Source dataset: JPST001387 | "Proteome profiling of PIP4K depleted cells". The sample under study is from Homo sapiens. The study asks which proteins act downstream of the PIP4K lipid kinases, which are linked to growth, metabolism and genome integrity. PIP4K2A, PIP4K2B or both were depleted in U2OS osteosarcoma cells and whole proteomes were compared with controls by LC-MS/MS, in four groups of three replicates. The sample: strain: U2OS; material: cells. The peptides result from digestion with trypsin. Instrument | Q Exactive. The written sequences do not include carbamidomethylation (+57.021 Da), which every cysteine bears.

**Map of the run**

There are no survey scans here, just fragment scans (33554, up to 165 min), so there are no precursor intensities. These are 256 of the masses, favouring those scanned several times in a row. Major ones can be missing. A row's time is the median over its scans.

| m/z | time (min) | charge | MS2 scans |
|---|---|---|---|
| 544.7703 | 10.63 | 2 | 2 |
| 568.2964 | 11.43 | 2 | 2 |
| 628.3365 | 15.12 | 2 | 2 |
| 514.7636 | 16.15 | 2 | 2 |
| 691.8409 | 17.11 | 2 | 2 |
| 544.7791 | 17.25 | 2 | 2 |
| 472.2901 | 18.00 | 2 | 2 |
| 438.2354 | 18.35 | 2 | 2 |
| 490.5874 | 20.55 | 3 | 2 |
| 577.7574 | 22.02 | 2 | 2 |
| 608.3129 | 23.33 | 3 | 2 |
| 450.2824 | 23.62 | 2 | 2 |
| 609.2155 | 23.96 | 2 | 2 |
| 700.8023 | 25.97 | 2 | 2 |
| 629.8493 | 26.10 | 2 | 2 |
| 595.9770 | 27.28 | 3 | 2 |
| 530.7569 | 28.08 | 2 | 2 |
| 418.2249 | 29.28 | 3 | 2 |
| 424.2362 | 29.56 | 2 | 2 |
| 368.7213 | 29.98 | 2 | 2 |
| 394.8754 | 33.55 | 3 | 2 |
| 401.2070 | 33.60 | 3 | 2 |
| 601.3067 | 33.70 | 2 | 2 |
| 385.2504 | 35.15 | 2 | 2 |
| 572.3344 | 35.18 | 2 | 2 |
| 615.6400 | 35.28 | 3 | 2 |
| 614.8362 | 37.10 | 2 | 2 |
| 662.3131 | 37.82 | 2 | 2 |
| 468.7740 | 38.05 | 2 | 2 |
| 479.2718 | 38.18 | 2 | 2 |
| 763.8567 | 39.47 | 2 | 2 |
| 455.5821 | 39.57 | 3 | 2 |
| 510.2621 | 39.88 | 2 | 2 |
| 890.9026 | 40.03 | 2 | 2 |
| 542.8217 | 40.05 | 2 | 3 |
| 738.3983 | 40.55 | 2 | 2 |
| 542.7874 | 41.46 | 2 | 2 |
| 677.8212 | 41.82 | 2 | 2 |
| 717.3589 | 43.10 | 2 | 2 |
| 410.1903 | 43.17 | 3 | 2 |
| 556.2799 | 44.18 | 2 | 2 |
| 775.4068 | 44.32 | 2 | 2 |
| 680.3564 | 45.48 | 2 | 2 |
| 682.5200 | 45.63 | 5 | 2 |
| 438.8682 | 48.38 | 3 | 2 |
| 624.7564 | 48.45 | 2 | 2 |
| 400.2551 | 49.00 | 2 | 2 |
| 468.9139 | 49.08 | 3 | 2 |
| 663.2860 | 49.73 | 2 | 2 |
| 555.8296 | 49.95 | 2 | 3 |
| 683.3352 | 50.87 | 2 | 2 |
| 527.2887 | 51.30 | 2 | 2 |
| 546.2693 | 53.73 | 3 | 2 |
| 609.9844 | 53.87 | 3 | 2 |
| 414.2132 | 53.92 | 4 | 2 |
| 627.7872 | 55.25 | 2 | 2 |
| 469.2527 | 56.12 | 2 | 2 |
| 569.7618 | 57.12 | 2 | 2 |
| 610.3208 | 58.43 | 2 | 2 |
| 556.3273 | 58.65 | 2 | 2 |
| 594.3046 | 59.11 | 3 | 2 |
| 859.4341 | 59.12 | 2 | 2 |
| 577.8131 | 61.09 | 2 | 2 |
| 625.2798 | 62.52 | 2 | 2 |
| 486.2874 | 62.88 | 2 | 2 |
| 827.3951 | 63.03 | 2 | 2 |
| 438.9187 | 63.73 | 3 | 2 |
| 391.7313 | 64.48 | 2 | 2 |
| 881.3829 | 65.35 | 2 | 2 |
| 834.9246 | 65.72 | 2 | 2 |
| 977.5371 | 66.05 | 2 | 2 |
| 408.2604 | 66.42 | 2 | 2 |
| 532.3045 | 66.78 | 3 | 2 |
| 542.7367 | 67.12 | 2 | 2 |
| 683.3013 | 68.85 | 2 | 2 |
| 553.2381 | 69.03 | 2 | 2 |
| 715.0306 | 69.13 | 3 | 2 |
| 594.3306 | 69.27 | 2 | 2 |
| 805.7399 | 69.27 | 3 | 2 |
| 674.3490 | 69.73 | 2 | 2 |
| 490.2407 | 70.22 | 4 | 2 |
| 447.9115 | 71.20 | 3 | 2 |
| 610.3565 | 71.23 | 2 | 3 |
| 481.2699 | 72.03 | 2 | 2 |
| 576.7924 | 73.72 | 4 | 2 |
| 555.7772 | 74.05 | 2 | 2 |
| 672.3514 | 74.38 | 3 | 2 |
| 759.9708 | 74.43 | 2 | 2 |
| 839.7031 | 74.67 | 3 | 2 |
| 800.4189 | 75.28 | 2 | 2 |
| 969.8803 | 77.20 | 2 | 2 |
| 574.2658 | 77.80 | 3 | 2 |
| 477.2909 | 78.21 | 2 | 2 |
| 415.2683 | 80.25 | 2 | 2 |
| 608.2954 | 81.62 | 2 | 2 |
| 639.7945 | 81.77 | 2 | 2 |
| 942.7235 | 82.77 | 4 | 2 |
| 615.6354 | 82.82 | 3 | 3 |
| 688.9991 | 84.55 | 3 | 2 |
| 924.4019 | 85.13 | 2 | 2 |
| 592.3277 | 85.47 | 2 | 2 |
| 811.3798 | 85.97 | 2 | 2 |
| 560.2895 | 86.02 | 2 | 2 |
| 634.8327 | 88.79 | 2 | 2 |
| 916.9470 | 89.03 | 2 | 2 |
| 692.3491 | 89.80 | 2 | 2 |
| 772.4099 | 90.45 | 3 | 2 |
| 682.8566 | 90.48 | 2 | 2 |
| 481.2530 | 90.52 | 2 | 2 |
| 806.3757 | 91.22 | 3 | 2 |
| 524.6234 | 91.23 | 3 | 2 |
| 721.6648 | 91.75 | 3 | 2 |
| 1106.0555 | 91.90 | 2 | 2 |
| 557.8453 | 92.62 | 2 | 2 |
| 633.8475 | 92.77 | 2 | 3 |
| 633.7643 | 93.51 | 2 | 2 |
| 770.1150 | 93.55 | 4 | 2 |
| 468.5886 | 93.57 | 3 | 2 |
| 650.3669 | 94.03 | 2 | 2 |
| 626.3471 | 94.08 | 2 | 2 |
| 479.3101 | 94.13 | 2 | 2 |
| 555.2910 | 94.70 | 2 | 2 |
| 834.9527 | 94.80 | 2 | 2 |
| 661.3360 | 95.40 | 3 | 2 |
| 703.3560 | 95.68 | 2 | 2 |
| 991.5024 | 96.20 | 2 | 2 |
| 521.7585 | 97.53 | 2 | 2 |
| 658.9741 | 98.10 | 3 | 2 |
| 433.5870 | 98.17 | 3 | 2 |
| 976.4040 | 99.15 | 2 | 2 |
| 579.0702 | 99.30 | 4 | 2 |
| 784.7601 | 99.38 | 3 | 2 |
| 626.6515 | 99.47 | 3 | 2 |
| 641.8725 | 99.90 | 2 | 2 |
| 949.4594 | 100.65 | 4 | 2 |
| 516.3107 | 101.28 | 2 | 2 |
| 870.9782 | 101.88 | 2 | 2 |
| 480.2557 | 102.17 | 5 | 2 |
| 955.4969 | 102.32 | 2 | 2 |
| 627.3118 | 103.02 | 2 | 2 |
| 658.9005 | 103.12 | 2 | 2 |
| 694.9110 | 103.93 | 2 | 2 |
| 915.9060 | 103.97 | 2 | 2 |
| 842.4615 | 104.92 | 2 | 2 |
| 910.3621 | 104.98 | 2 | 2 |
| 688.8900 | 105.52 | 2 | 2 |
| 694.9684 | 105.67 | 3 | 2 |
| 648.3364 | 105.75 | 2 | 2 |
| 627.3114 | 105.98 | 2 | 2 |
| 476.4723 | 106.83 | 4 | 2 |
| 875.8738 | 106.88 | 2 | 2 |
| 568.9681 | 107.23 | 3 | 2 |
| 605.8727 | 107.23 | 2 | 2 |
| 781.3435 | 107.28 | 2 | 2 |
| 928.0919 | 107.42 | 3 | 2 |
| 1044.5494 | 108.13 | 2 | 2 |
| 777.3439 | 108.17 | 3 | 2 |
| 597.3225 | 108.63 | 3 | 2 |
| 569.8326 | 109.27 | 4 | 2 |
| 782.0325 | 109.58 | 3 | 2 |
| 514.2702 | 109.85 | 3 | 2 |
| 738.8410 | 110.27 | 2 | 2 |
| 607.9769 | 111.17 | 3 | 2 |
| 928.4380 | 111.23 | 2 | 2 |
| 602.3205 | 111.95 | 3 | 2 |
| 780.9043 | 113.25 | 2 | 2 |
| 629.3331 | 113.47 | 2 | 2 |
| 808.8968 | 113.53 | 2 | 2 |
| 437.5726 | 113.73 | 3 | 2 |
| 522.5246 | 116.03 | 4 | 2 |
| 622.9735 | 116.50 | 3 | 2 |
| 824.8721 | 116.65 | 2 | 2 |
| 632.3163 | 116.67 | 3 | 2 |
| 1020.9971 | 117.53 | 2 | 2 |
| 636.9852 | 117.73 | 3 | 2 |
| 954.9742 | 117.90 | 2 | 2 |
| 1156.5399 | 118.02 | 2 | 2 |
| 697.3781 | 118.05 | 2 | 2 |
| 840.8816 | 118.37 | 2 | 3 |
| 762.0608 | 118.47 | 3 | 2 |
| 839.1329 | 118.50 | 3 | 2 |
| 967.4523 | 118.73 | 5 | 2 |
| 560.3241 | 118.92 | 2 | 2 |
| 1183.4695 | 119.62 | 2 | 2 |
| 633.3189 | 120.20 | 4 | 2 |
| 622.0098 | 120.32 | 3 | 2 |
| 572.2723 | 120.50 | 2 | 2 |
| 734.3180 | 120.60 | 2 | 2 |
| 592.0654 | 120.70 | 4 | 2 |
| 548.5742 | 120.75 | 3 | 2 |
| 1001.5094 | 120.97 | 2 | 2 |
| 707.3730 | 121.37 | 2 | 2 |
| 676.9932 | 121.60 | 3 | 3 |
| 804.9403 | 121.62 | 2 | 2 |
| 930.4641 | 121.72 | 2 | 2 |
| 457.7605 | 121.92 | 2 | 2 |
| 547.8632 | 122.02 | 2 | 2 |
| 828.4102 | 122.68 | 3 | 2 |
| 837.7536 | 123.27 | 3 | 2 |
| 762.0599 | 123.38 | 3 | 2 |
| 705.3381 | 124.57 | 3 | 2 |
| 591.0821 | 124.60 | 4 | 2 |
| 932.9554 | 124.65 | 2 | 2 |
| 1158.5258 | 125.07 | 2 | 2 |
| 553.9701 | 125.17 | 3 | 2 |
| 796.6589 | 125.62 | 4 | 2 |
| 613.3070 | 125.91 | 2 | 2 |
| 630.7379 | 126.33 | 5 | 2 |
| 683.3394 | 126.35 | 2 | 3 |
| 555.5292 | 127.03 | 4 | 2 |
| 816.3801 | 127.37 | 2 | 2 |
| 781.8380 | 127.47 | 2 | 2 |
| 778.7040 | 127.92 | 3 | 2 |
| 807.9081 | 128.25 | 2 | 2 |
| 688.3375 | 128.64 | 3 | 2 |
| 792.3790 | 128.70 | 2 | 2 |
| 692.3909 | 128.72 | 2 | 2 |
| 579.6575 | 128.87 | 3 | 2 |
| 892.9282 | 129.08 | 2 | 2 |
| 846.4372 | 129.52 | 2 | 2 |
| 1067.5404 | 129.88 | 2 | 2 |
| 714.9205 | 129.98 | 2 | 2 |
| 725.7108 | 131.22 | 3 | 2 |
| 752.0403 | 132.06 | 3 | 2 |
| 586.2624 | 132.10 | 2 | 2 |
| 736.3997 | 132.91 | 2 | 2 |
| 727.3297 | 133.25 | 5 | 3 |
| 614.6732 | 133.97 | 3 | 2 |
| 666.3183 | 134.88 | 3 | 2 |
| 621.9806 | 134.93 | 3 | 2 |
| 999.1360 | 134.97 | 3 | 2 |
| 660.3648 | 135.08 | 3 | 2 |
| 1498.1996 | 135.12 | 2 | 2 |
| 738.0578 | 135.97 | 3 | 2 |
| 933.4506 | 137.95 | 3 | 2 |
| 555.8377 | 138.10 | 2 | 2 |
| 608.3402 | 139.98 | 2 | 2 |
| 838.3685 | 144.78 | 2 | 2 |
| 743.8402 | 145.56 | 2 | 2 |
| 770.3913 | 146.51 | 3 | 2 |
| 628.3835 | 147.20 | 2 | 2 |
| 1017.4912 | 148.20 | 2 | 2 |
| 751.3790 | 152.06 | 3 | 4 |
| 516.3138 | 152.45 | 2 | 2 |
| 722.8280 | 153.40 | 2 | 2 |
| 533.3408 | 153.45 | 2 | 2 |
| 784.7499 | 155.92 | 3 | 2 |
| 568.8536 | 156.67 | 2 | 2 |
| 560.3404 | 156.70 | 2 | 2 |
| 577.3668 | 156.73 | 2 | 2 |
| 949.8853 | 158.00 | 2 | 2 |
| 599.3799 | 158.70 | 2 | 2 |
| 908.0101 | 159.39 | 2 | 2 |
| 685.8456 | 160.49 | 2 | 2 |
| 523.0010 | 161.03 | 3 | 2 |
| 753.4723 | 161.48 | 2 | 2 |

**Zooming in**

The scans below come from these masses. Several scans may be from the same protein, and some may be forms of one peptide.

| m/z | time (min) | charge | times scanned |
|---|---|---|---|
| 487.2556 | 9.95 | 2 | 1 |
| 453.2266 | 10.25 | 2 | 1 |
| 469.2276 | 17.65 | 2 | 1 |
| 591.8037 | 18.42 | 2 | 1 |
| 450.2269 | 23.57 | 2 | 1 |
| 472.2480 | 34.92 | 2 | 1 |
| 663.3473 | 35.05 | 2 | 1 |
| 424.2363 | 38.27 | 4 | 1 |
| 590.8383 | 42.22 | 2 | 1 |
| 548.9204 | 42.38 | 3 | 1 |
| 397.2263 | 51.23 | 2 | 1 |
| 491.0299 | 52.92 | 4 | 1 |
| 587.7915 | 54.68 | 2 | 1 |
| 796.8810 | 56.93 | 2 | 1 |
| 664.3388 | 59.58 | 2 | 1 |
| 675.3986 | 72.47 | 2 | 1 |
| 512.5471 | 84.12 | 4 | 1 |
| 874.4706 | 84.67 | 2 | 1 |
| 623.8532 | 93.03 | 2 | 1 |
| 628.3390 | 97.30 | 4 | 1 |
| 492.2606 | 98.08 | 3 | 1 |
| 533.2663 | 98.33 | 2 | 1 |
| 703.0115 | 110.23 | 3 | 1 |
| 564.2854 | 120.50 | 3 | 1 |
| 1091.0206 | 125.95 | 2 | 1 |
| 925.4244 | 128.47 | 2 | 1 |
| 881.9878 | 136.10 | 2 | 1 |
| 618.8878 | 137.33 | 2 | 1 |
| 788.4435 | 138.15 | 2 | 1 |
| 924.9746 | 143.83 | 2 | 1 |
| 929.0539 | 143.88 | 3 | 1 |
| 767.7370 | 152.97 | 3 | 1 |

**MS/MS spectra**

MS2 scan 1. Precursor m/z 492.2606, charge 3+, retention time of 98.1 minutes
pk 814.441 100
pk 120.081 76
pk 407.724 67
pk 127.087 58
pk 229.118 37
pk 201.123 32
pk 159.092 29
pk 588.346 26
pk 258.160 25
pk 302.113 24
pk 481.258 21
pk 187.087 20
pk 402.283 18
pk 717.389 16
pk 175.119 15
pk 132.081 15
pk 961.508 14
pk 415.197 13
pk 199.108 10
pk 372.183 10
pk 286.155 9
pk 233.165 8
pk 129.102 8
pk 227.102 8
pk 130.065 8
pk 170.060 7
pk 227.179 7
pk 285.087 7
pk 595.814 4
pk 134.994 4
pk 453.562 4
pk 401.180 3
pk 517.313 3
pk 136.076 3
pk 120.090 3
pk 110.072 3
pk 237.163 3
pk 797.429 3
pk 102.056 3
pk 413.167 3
Interpretation: VWDLFPEADKVR
P(correct): 98%
Fragment assignments:
175.119	y1
402.283	y3
517.313	y4
588.346	y5
717.389	y6
814.441	y7
407.724	y7++
961.508	y8
481.258	y8++
286.155	b2
401.180	b3
258.160	a2
199.108	PE-CO internal
201.123	DL-CO internal
227.102	PE internal
229.118	DL internal
302.113	WD internal
413.167	PEAD internal
415.197	WDL internal
102.056	immonium E
120.081	immonium F
159.092	immonium W

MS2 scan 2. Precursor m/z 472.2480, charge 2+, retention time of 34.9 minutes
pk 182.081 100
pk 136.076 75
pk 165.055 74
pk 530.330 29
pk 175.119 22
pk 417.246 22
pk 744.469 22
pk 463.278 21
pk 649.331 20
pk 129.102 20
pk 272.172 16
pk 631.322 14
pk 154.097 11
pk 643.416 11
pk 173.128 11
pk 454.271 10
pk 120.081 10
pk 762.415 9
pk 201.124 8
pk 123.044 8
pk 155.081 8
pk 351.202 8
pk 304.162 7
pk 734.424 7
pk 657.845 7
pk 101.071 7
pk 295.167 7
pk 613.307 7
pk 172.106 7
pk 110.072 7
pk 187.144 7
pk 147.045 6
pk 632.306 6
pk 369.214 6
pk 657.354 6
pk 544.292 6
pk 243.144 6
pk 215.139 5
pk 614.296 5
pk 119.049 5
Interpretation: KNFATSLY
P(correct): 50%
Fragment assignments:
182.081	y1
295.167	y2
243.144	b2
649.331	b6
762.415	b7
544.292	b5-H2O
631.322	b6-H2O
632.306	b6-NH3
734.424	a7
120.081	immonium F
136.076	immonium Y

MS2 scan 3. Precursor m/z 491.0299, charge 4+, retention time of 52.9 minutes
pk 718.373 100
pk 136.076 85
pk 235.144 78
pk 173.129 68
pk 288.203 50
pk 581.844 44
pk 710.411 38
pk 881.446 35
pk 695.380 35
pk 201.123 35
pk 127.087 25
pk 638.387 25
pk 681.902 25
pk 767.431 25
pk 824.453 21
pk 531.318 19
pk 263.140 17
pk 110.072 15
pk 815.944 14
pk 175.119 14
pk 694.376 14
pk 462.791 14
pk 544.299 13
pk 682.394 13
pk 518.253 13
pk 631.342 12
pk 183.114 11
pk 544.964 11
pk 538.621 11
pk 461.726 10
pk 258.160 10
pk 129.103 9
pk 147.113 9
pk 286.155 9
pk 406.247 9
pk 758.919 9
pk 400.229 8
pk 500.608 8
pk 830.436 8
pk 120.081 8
Interpretation: LSLNNGSITHLVIRPNGR
P(correct): 99%
Fragment assignments:
175.119	y1
406.247	y7++
462.791	y8++
531.318	y9++
581.844	y10++
638.387	y11++
710.411	y13++
767.431	y14++
824.453	y15++
201.123	b2
758.919	y14-NH3++
815.944	y15-NH3++
183.114	b2-H2O
173.129	a2
110.072	immonium H

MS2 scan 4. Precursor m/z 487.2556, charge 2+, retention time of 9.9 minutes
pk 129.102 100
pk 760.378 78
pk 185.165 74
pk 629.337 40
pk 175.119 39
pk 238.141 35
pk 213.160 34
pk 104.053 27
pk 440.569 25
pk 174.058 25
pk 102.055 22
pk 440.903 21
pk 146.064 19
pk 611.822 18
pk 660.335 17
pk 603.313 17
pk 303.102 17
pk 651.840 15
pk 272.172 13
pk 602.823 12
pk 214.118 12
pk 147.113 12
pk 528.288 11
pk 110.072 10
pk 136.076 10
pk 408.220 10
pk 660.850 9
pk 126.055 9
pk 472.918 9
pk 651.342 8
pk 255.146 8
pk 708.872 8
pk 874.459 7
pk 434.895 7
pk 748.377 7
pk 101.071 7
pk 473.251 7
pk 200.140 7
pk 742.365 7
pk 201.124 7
Interpretation: KPECRAGR
P(correct): 65%
Also possible: GRFYAFGR [5%]
Fragment assignments, taking the likeliest candidate:
175.119	y1
742.365	b6
102.055	immonium E

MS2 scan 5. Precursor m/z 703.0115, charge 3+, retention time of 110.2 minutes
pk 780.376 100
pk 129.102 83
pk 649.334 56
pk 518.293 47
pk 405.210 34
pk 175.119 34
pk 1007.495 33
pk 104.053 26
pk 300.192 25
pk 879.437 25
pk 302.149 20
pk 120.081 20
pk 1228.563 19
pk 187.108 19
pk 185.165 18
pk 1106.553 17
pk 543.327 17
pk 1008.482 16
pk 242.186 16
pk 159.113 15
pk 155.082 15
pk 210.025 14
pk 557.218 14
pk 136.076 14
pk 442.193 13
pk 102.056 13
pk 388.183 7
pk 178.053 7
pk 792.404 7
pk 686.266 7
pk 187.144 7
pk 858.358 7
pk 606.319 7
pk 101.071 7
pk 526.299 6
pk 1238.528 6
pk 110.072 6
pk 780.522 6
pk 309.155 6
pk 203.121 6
Interpretation: KLPGFPTQDDEVMMLTER
P(correct): 99%
Fragment assignments:
175.119	y1
405.210	y3
518.293	y4
649.334	y5
780.376	y6
879.437	y7
1008.482	y8
1238.528	y10
242.186	b2
543.327	b5
388.183	y3-NH3
526.299	b5-NH3
155.082	PG internal
302.149	PGF internal
442.193	PTQD internal
557.218	PTQDD internal
686.266	PTQDDE internal
101.071	immonium Q
102.056	immonium E
104.053	immonium M
120.081	immonium F

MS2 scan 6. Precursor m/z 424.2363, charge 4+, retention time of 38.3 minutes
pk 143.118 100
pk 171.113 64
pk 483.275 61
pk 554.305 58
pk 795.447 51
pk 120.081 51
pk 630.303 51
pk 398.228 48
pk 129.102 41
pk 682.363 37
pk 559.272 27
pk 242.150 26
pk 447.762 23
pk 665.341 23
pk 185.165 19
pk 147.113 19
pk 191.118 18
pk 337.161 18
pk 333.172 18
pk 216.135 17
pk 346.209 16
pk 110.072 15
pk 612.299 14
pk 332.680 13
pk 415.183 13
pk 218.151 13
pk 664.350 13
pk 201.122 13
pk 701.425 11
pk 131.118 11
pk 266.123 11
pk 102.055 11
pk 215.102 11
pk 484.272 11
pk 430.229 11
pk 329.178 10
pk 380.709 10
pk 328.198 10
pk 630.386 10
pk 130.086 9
Interpretation: SKVDEAVAVLQAHQAK
P(correct): 99%
Fragment assignments:
147.113	y1
218.151	y2
346.209	y3
554.305	y5
682.363	y6
795.447	y7
398.228	y7++
447.762	y8++
216.135	b2
430.229	b4
559.272	b5
129.102	y1-H2O
130.086	y1-NH3
201.122	y2-NH3
328.198	y3-H2O
665.341	y6-NH3
333.172	y6-NH3++
612.299	b6-H2O
143.118	AV-CO internal
171.113	AV internal
215.102	VD internal
242.150	LQ internal
266.123	HQ internal
337.161	QAH internal
415.183	VDEA internal
102.055	immonium E
110.072	immonium H

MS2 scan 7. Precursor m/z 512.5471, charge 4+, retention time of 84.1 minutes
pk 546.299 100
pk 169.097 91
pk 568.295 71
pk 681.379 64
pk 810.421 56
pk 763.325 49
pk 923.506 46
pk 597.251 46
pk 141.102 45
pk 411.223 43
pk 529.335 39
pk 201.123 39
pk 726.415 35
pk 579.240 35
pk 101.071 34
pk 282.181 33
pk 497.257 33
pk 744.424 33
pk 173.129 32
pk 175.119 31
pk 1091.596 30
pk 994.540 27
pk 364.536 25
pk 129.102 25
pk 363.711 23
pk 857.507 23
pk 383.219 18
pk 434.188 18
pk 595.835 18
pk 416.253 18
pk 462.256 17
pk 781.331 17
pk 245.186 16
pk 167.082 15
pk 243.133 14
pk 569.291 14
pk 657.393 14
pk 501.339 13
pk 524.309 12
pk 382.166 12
Interpretation: KISSIQSIVPALEIANAHR
P(correct): 99%
Fragment assignments:
175.119	y1
497.257	y4
568.295	y5
681.379	y6
810.421	y7
923.506	y8
462.256	y8++
994.540	y9
1091.596	y10
546.299	y10++
364.536	y10+++
595.835	y11++
416.253	b4
529.335	b5
657.393	b6
744.424	b7
857.507	b8
726.415	b7-H2O
363.711	b7-H2O++
501.339	a5
141.102	PA-CO internal
169.097	PA internal
173.129	IS-CO internal
201.123	IS internal
243.133	LE internal
282.181	PAL internal
411.223	PALE internal
524.309	PALEI internal
101.071	immonium Q

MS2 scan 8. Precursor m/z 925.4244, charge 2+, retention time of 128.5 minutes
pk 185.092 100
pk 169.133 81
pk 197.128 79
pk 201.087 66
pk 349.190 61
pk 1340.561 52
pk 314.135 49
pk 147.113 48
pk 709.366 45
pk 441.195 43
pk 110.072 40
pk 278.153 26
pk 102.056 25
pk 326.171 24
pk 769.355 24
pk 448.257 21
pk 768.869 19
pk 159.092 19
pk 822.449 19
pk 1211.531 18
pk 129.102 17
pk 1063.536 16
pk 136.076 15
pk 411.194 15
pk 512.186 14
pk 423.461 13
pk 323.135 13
Interpretation: [Acetyl]-AAEPVEDNCINFVAMK
P(correct): 99%
Fragment assignments:
147.113	y1
278.153	y2
349.190	y3
448.257	y4
709.366	y6
822.449	y7
768.869	y13++
185.092	b2
314.135	b3
411.194	b4
129.102	y1-H2O
169.133	PV-CO internal
197.128	PV internal
201.087	AE internal
326.171	EPV internal
441.195	PVED internal
102.056	immonium E

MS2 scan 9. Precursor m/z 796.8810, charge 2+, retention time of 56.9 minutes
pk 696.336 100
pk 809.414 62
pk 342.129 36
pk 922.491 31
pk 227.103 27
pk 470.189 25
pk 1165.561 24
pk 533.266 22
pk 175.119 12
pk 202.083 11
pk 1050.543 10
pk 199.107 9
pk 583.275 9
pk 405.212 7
Interpretation: SNPEDQILYQTER
P(correct): 99%
Fragment assignments:
175.119	y1
405.212	y3
533.266	y4
696.336	y5
809.414	y6
922.491	y7
1050.543	y8
202.083	b2
199.107	PE-CO internal
227.103	PE internal
342.129	PED internal
470.189	PEDQ internal
583.275	PEDQI internal

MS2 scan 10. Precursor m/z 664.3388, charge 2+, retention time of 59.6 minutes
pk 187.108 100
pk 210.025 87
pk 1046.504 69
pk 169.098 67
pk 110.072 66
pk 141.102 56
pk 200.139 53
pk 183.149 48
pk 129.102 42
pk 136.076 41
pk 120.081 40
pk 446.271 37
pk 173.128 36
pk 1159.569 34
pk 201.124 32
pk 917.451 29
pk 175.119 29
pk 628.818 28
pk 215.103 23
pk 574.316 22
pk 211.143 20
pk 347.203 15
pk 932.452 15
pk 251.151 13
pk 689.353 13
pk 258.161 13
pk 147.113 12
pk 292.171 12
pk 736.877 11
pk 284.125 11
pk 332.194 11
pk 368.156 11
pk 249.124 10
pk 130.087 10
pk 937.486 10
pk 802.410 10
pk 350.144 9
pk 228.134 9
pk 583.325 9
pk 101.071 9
Interpretation: APIEDLDLEGQK
P(correct): 99%
Fragment assignments:
147.113	y1
332.194	y3
574.316	y5
689.353	y6
917.451	y8
1046.504	y9
1159.569	y10
628.818	y11++
169.098	b2
129.102	y1-H2O
130.087	y1-NH3
141.102	a2
101.071	immonium Q

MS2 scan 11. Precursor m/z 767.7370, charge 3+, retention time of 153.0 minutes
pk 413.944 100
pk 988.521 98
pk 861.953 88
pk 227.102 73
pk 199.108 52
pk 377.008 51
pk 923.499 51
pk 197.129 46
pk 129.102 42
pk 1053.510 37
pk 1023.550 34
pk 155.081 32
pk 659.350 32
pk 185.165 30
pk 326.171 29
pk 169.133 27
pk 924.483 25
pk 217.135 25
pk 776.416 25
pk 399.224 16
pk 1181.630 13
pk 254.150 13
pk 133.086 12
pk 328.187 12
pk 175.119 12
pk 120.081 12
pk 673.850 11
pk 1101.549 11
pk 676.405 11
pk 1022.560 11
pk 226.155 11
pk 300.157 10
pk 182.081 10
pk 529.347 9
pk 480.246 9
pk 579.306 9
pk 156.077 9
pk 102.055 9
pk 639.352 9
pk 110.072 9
Interpretation: VPEPGVPTETIKDMMFQLLR
P(correct): 99%
Fragment assignments:
175.119	y1
529.347	y4
676.405	y5
1053.510	y8
1181.630	y9
861.953	y14++
988.521	y17++
659.350	y17+++
1101.549	y19++
197.129	b2
326.171	b3
480.246	b5
579.306	b6
639.352	y10-NH3++
673.850	b13-NH3++
169.133	a2
254.150	PGV internal
102.055	immonium E
120.081	immonium F

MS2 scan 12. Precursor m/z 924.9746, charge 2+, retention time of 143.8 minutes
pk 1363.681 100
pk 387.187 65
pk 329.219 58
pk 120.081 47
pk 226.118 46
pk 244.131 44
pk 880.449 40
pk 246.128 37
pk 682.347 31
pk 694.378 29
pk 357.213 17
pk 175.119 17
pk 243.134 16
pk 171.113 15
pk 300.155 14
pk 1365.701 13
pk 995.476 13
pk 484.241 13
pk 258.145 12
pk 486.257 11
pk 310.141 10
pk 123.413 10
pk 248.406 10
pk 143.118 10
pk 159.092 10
Interpretation: VSGLEPATVDWAFDLTK
P(correct): 90%
Fragment assignments:
694.378	y6
880.449	y7
995.476	y8
1363.681	y12
682.347	y12++
244.131	b3
357.213	b4
486.257	b5
226.118	b3-H2O
329.219	a4
143.118	GL-CO internal
171.113	GL internal
243.134	LE internal
258.145	SGL internal
300.155	GLE internal
387.187	SGLE internal
484.241	PATVD internal
120.081	immonium F
159.092	immonium W

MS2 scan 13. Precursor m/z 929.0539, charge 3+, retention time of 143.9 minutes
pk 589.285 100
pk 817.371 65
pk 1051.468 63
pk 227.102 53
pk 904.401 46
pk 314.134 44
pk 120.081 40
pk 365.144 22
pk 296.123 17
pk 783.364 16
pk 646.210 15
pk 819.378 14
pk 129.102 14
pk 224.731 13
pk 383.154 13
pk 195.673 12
Interpretation: WDNDDMTDDIPESSLFSPMPSEEK
P(correct): 60%
Fragment assignments:
589.285	y5
817.371	y7
904.401	y8
1051.468	y9
646.210	b5
129.102	y1-H2O
227.102	PE internal
296.123	PES-H2O internal
314.134	PES internal
120.081	immonium F

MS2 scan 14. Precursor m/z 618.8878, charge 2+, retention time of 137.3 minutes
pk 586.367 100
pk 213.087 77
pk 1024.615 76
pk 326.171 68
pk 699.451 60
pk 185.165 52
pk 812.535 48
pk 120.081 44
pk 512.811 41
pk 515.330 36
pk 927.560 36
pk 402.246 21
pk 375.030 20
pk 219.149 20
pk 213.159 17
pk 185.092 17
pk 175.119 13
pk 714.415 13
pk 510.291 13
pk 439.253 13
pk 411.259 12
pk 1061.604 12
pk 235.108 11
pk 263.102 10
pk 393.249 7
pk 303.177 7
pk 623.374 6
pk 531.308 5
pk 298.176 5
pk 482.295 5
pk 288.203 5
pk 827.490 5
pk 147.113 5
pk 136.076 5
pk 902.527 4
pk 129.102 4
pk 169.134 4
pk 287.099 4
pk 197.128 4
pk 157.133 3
Interpretation: LVPDLLAIVQR
P(correct): 99%
Fragment assignments:
175.119	y1
303.177	y2
402.246	y3
515.330	y4
586.367	y5
699.451	y6
812.535	y7
927.560	y8
1024.615	y9
512.811	y9++
213.159	b2
185.165	a2
169.134	VP-CO internal
185.092	PD-CO internal
197.128	VP internal
213.087	PD internal
326.171	PDL internal
439.253	PDLL internal
510.291	PDLLA internal
623.374	PDLLAI internal

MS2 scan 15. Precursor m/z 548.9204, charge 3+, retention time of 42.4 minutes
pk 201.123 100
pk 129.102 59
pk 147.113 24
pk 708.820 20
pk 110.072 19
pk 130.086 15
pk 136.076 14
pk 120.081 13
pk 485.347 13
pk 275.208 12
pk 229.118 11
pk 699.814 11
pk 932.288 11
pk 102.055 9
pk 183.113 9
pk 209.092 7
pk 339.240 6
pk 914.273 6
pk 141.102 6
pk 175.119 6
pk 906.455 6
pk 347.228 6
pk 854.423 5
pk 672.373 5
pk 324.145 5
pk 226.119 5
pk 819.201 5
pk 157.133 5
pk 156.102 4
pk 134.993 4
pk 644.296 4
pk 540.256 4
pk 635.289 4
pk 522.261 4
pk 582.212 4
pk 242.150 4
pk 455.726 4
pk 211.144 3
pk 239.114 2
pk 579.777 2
Interpretation: no confident match

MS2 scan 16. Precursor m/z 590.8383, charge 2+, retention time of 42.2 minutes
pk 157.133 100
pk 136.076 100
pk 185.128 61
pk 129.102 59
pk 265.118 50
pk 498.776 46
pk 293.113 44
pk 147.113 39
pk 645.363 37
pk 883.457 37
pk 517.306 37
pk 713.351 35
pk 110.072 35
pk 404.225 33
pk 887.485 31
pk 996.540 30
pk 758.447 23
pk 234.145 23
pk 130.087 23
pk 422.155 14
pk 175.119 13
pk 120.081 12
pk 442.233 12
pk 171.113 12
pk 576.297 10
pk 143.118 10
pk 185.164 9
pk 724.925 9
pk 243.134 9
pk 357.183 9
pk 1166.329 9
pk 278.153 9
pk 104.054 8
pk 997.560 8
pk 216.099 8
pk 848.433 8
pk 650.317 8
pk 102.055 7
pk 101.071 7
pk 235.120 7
Interpretation: LALHLNLGDSK
P(correct): 60%
Fragment assignments:
147.113	y1
234.145	y2
883.457	y8
442.233	y8++
996.540	y9
498.776	y9++
185.128	b2
129.102	y1-H2O
130.087	y1-NH3
645.363	b6-NH3
758.447	b7-NH3
157.133	a2
143.118	LG-CO internal
171.113	LG internal
110.072	immonium H

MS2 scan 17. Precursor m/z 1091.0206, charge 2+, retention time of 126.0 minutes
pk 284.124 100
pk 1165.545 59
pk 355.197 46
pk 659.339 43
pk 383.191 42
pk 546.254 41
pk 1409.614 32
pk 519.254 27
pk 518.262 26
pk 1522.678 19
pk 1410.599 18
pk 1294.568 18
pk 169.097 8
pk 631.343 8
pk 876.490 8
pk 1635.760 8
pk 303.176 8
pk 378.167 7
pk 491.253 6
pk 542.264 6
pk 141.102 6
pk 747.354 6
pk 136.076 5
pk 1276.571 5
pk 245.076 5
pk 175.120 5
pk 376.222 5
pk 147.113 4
Interpretation: PADVYLIDEPSAYLDSEQR
P(correct): 99%
Fragment assignments:
175.120	y1
303.176	y2
519.254	y4
747.354	y6
1165.545	y10
1294.568	y11
1409.614	y12
1522.678	y13
1635.760	y14
169.097	b2
284.124	b3
383.191	b4
546.254	b5
659.339	b6
1276.571	y11-H2O
141.102	a2
355.197	a4
518.262	a5
631.343	a6
245.076	DE internal
376.222	VYL internal
378.167	DVY internal
136.076	immonium Y

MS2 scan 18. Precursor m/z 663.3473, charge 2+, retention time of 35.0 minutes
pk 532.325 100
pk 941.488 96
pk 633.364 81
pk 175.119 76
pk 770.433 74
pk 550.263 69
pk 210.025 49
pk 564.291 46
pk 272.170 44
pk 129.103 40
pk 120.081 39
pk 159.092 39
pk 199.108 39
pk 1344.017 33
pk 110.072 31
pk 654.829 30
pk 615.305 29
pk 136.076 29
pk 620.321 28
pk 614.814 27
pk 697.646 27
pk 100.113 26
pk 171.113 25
Interpretation: none found

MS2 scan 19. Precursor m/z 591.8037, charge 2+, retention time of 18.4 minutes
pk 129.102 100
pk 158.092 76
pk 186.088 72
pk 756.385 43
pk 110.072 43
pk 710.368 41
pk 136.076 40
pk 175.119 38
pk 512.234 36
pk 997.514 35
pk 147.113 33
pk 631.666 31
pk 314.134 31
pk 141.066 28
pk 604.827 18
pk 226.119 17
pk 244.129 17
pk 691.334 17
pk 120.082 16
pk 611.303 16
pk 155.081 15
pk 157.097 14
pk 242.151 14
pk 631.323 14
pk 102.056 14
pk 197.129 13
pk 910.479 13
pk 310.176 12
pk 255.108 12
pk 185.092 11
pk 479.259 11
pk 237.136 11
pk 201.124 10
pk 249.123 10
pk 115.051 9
Interpretation: NASTVVVSDKY
P(correct): 99%
Fragment assignments:
310.176	y2
512.234	y4
611.303	y5
710.368	y6
910.479	y8
997.514	y9
186.088	b2
255.108	b3-H2O
158.092	a2
136.076	immonium Y

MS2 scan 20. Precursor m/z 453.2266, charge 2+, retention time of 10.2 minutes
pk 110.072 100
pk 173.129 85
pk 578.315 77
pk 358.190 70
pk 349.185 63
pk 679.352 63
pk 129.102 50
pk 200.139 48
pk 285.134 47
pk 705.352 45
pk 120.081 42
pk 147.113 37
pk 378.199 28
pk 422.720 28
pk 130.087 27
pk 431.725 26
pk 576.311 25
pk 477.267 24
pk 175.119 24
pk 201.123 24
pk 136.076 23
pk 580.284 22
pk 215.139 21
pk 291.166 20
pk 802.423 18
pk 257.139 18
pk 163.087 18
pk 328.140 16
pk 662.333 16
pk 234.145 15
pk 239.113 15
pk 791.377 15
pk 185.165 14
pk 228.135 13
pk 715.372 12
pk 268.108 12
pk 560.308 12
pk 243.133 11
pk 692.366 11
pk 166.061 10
Interpretation: [Carbamyl]-FHTVSGSK
P(correct): 90%
Fragment assignments:
147.113	y1
234.145	y2
291.166	y3
378.199	y4
477.267	y5
578.315	y6
715.372	y7
358.190	y7++
328.140	b2
129.102	y1-H2O
130.087	y1-NH3
560.308	y6-H2O
349.185	y7-H2O++
163.087	a1
173.129	TV-CO internal
201.123	TV internal
239.113	HT internal
110.072	immonium H
120.081	immonium F

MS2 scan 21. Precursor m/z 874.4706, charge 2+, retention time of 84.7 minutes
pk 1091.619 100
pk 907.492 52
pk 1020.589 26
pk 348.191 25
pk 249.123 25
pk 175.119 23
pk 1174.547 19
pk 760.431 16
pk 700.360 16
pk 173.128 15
Interpretation: SINDNIAIFTEVQKR
P(correct): 90%
Fragment assignments:
175.119	y1
760.431	y6
907.492	y7
1020.589	y8
1091.619	y9
173.128	a2
249.123	FT internal

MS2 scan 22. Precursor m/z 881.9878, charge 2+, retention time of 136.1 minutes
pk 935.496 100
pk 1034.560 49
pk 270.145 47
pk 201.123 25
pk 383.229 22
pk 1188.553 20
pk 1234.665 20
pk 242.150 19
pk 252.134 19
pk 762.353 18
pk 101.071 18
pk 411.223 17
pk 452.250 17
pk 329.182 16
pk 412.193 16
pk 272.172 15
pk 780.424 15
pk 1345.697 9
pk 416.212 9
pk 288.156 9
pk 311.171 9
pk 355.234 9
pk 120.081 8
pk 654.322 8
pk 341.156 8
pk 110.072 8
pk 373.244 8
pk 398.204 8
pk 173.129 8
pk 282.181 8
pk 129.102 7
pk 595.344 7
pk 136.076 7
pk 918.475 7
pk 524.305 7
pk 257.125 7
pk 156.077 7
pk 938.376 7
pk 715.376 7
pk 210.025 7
Interpretation: ISSIQSIVPALEIANAH
P(correct): 99%
Fragment assignments:
156.077	y1
341.156	y3
412.193	y4
654.322	y6
935.496	y9
1034.560	y10
1234.665	y12
201.123	b2
288.156	b3
918.475	y9-NH3
1345.697	y13-NH3
270.145	b3-H2O
383.229	b4-H2O
173.129	a2
242.150	IQ internal
257.125	ANA internal
282.181	PAL internal
311.171	SIQ-H2O internal
329.182	SIQ internal
411.223	PALE internal
416.212	SSIQ internal
524.305	PALEI internal
595.344	PALEIA internal
101.071	immonium Q
110.072	immonium H

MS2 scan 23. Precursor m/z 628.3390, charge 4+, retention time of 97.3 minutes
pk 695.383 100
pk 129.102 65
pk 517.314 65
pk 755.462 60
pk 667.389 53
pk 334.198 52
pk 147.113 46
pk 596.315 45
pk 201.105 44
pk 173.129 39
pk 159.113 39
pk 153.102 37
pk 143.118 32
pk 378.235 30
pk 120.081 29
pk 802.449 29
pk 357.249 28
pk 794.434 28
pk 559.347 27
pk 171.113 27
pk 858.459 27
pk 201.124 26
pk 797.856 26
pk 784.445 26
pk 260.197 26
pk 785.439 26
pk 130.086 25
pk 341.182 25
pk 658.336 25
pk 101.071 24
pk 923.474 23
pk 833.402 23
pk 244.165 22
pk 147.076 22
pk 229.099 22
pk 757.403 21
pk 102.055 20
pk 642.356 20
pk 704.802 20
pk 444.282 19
Interpretation: LGRPDGVPMPDKYSLEPVAVELK
P(correct): 90%
Fragment assignments:
147.113	y1
260.197	y2
559.347	y5
755.462	y7
378.235	y7++
794.434	y14++
171.113	b2
596.315	b6
695.383	b7
923.474	b9
129.102	y1-H2O
130.086	y1-NH3
153.102	b2-H2O
143.118	a2
667.389	a7
341.182	PDK internal
102.055	immonium E

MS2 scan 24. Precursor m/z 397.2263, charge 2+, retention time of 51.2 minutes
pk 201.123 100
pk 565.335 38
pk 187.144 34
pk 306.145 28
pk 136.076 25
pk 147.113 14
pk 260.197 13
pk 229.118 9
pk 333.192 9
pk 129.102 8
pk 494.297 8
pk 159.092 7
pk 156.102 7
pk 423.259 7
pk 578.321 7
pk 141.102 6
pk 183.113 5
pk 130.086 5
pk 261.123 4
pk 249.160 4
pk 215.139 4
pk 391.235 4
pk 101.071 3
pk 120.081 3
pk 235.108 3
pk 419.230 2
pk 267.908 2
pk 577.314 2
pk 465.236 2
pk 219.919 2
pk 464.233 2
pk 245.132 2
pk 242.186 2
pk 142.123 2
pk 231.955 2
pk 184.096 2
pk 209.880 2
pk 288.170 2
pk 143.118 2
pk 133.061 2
Interpretation: DIAAYIK
P(correct): 99%
Fragment assignments:
147.113	y1
260.197	y2
423.259	y3
494.297	y4
565.335	y5
229.118	b2
129.102	y1-H2O
130.086	y1-NH3
242.186	y2-H2O
201.123	a2
235.108	AY internal
306.145	AAY internal
419.230	IAAY internal
136.076	immonium Y

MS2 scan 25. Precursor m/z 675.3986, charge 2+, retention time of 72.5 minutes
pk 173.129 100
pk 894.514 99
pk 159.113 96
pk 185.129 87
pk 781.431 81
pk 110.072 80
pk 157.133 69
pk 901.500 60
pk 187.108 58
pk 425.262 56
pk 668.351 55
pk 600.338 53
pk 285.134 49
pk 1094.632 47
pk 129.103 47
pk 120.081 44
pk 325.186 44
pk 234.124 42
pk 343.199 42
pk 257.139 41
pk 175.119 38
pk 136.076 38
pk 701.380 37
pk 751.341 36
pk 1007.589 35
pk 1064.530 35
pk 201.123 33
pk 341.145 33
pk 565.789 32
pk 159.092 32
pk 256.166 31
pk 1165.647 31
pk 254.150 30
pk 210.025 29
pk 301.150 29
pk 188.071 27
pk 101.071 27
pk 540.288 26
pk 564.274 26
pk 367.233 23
Interpretation: ALASILLQDHIR
P(correct): 99%
Fragment assignments:
175.119	y1
425.262	y3
540.288	y4
668.351	y5
781.431	y6
894.514	y7
1007.589	y8
1094.632	y9
185.129	b2
256.166	b3
343.199	b4
325.186	b4-H2O
157.133	a2
173.129	SI-CO internal
201.123	SI internal
101.071	immonium Q
110.072	immonium H
Probably mixed in: SVNFSLTPNEIK, 2+, precursor 674.86. Ions: b2 187.108, b3 301.150, y5 600.338, y6 701.380, y8 901.500

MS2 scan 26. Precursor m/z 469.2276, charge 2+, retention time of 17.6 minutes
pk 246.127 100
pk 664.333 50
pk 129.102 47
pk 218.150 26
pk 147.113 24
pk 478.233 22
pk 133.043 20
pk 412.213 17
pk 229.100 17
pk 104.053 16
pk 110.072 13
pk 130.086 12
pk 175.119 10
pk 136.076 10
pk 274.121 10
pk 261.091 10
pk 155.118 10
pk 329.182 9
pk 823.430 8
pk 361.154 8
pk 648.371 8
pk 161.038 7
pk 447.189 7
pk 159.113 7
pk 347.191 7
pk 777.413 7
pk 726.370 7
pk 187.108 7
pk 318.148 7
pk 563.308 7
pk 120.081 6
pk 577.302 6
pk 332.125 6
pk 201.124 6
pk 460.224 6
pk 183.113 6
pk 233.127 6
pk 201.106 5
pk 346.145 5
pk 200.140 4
Interpretation: CLSVMEAK
P(correct): 99%
Fragment assignments:
147.113	y1
218.150	y2
347.191	y3
478.233	y4
577.302	y5
664.333	y6
777.413	y7
274.121	b2
361.154	b3
460.224	b4
129.102	y1-H2O
130.086	y1-NH3
200.140	y2-H2O
201.124	y2-NH3
329.182	y3-H2O
133.043	a1
246.127	a2
159.113	SV-CO internal
187.108	SV internal
261.091	ME internal
318.148	SVM internal
332.125	MEA internal
447.189	SVME internal
104.053	immonium M

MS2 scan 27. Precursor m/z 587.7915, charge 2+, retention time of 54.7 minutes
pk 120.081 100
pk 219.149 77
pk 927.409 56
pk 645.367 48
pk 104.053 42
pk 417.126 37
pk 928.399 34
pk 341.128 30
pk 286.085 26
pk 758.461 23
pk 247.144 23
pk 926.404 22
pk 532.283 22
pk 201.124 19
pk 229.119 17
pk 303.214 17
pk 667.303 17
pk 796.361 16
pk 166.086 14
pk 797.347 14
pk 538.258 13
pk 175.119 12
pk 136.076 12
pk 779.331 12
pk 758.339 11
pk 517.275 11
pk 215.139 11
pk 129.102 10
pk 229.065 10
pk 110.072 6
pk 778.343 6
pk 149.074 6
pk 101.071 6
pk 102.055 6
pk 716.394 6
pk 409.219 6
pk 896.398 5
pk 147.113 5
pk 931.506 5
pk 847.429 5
Interpretation: MN[Ammonia-loss]GMLLNDRK
P(correct): 70%
Fragment assignments:
147.113	y1
303.214	y2
532.283	y4
645.367	y5
229.065	b2
286.085	b3
417.126	b4
129.102	y1-H2O
104.053	immonium M

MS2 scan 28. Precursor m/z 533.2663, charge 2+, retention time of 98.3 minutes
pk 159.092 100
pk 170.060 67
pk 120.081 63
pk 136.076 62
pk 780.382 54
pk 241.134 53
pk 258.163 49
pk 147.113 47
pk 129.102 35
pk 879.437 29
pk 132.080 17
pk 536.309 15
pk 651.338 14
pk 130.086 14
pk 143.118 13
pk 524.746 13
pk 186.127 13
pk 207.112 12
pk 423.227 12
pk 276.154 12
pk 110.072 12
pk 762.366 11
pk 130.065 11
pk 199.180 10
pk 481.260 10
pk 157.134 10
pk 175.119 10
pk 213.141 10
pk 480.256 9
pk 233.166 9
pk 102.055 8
Interpretation: WVEDLFEK
P(correct): 99%
Fragment assignments:
147.113	y1
276.154	y2
423.227	y3
536.309	y4
651.338	y5
780.382	y6
879.437	y7
129.102	y1-H2O
130.086	y1-NH3
762.366	y6-H2O
258.163	a2
524.746	parent-NH3++
102.055	immonium E
120.081	immonium F
159.092	immonium W

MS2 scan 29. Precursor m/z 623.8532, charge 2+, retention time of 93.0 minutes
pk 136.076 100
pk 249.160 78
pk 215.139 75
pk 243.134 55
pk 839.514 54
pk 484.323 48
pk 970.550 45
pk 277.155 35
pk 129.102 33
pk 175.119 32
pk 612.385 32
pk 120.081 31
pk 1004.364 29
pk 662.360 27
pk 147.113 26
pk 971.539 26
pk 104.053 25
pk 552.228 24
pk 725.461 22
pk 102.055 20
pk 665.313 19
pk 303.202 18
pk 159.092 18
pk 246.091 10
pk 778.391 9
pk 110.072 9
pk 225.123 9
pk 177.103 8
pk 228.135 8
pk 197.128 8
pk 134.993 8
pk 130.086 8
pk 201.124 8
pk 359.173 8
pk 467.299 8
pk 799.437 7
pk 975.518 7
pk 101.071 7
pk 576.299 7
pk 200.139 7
Interpretation: LYMNLQPVLR
P(correct): 99%
Fragment assignments:
175.119	y1
484.323	y4
612.385	y5
725.461	y6
839.514	y7
970.550	y8
277.155	b2
467.299	y4-NH3
249.160	a2
197.128	PV internal
200.139	NL-CO internal
228.135	NL internal
246.091	MN internal
359.173	MNL internal
101.071	immonium Q
104.053	immonium M
136.076	immonium Y

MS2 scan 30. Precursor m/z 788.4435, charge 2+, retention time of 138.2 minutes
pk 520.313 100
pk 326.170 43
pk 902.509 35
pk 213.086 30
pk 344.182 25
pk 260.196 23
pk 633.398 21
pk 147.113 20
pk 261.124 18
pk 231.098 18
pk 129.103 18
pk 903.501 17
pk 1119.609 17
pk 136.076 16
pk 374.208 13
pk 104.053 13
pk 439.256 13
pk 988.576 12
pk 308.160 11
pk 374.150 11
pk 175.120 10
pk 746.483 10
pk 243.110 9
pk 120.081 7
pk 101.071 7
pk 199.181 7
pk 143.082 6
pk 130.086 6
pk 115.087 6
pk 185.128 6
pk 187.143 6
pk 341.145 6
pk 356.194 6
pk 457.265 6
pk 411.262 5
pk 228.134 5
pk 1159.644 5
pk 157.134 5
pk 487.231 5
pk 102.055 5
Interpretation: ETIIMNQILPYIK
P(correct): 99%
Fragment assignments:
147.113	y1
260.196	y2
520.313	y4
633.398	y5
746.483	y6
988.576	y8
1119.609	y9
231.098	b2
344.182	b3
457.265	b4
129.103	y1-H2O
130.086	y1-NH3
213.086	b2-H2O
326.170	b3-H2O
439.256	b4-H2O
102.055	a1
243.110	NQ internal
261.124	PY internal
356.194	NQI internal
374.150	MNQ internal
374.208	LPY internal
487.231	IMNQ internal
101.071	immonium Q
104.053	immonium M
136.076	immonium Y

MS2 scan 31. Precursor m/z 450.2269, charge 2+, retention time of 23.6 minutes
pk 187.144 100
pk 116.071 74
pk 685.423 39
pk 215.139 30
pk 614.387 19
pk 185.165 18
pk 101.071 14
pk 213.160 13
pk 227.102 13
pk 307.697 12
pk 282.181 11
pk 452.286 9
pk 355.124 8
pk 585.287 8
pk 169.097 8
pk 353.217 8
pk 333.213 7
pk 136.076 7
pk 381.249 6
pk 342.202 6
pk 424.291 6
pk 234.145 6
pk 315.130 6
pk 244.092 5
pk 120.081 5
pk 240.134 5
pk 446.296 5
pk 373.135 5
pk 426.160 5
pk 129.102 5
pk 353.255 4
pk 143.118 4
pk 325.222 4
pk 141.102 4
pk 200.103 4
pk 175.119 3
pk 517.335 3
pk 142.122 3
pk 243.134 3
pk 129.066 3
Interpretation: VLEAGDAQP
P(correct): 99%
Fragment assignments:
116.071	y1
213.160	b2
342.202	b3
585.287	b6
227.102	y2-NH3
185.165	a2
244.092	AGD internal
315.130	DAQ internal
373.135	EAGD internal
101.071	immonium Q
Probably mixed in: TIAPALVSK, 2+, precursor 450.28. Ions: b2 215.139, y2 234.145, y3 333.213, y4 446.296, y5 517.335, y6 614.387, y7 685.423

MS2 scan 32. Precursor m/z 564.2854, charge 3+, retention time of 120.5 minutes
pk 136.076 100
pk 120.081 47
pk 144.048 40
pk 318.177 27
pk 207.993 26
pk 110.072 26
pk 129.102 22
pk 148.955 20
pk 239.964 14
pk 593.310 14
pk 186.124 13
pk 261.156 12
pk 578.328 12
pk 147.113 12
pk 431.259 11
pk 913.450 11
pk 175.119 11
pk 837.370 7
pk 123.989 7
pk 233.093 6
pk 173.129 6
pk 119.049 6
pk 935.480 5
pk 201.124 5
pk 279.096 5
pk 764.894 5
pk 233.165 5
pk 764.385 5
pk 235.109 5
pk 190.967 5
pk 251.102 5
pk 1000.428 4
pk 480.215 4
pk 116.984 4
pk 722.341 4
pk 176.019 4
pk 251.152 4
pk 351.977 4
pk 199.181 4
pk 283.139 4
Interpretation: YDNLHLEDLFIGNK
P(correct): 99%
Fragment assignments:
147.113	y1
261.156	y2
318.177	y3
431.259	y4
578.328	y5
935.480	y8
593.310	y10++
764.385	y13++
279.096	b2
1000.428	b8
129.102	y1-H2O
251.102	a2
251.152	LH internal
480.215	DNLH internal
110.072	immonium H
120.081	immonium F
136.076	immonium Y
764.894	y13++ M+1

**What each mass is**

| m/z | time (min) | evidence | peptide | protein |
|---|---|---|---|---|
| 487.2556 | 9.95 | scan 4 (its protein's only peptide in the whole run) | KPECRAGR (uncertain) | MICALL2, if the peptide is right (rests on one peptide) |
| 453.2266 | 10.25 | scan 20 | [Carbamyl]-FHTVSGSK | HNRNPAB |
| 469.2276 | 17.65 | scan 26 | CLSVMEAK | AARS1 |
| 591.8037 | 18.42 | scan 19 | NASTVVVSDKY | PPP1R10 |
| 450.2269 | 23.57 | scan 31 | VLEAGDAQP | PAGE2 (or a close relative) |
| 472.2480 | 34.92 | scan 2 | KNFATSLY (uncertain) | ANXA5, if the peptide is right |
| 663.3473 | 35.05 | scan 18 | unassigned | - |
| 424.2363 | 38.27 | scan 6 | SKVDEAVAVLQAHQAK | PABPC1 (or a close relative) |
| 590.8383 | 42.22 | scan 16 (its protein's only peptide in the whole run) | LALHLNLGDSK (uncertain) | CNTNAP5, if the peptide is right (rests on one peptide) |
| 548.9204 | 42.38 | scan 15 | unassigned | - |
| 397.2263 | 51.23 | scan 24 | DIAAYIK | DYNLL2 |
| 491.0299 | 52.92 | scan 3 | LSLNNGSITHLVIRPNGR | PGAM5 |
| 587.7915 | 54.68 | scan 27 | MN[Ammonia-loss]GMLLNDRK (uncertain) | PABPC1 (or a close relative), if the peptide is right |
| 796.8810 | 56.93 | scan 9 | SNPEDQILYQTER | MLEC |
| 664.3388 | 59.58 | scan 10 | APIEDLDLEGQK | TRIO |
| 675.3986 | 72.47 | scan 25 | ALASILLQDHIR | ATL3 |
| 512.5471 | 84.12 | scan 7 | KISSIQSIVPALEIANAHR | HSPD1 |
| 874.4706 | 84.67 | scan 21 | SINDNIAIFTEVQKR | CKAP4 |
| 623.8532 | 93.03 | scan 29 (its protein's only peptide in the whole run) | LYMNLQPVLR | FRMD6 (rests on one peptide) |
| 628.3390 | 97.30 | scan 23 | LGRPDGVPMPDKYSLEPVAVELK | PGK1 |
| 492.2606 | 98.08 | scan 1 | VWDLFPEADKVR | EIF3C (or a close relative) |
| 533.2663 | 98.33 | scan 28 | WVEDLFEK | QSER1 |
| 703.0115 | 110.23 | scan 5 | KLPGFPTQDDEVMMLTER | DDX47 |
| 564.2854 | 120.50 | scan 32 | YDNLHLEDLFIGNK | NME7 |
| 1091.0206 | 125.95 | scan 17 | PADVYLIDEPSAYLDSEQR | ABCE1 |
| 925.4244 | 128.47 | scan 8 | [Acetyl]-AAEPVEDNCINFVAMK | IL18 |
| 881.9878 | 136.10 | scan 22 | ISSIQSIVPALEIANAH | HSPD1 |
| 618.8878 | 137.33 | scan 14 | LVPDLLAIVQR | HEATR1 |
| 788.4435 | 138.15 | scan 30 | ETIIMNQILPYIK | PPP2R1B |
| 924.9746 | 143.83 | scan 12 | VSGLEPATVDWAFDLTK | NAA40 |
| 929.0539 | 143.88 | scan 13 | WDNDDMTDDIPESSLFSPMPSEEK (uncertain) | ANLN, if the peptide is right |
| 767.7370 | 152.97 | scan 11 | VPEPGVPTETIKDMMFQLLR | CDK6 |

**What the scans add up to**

- Scans 7 and 22: 2 peptides of 60 kDa heat shock protein, mitochondrial (HSPD1, P10809). These scans cover residues 250-268 of its 573 residues.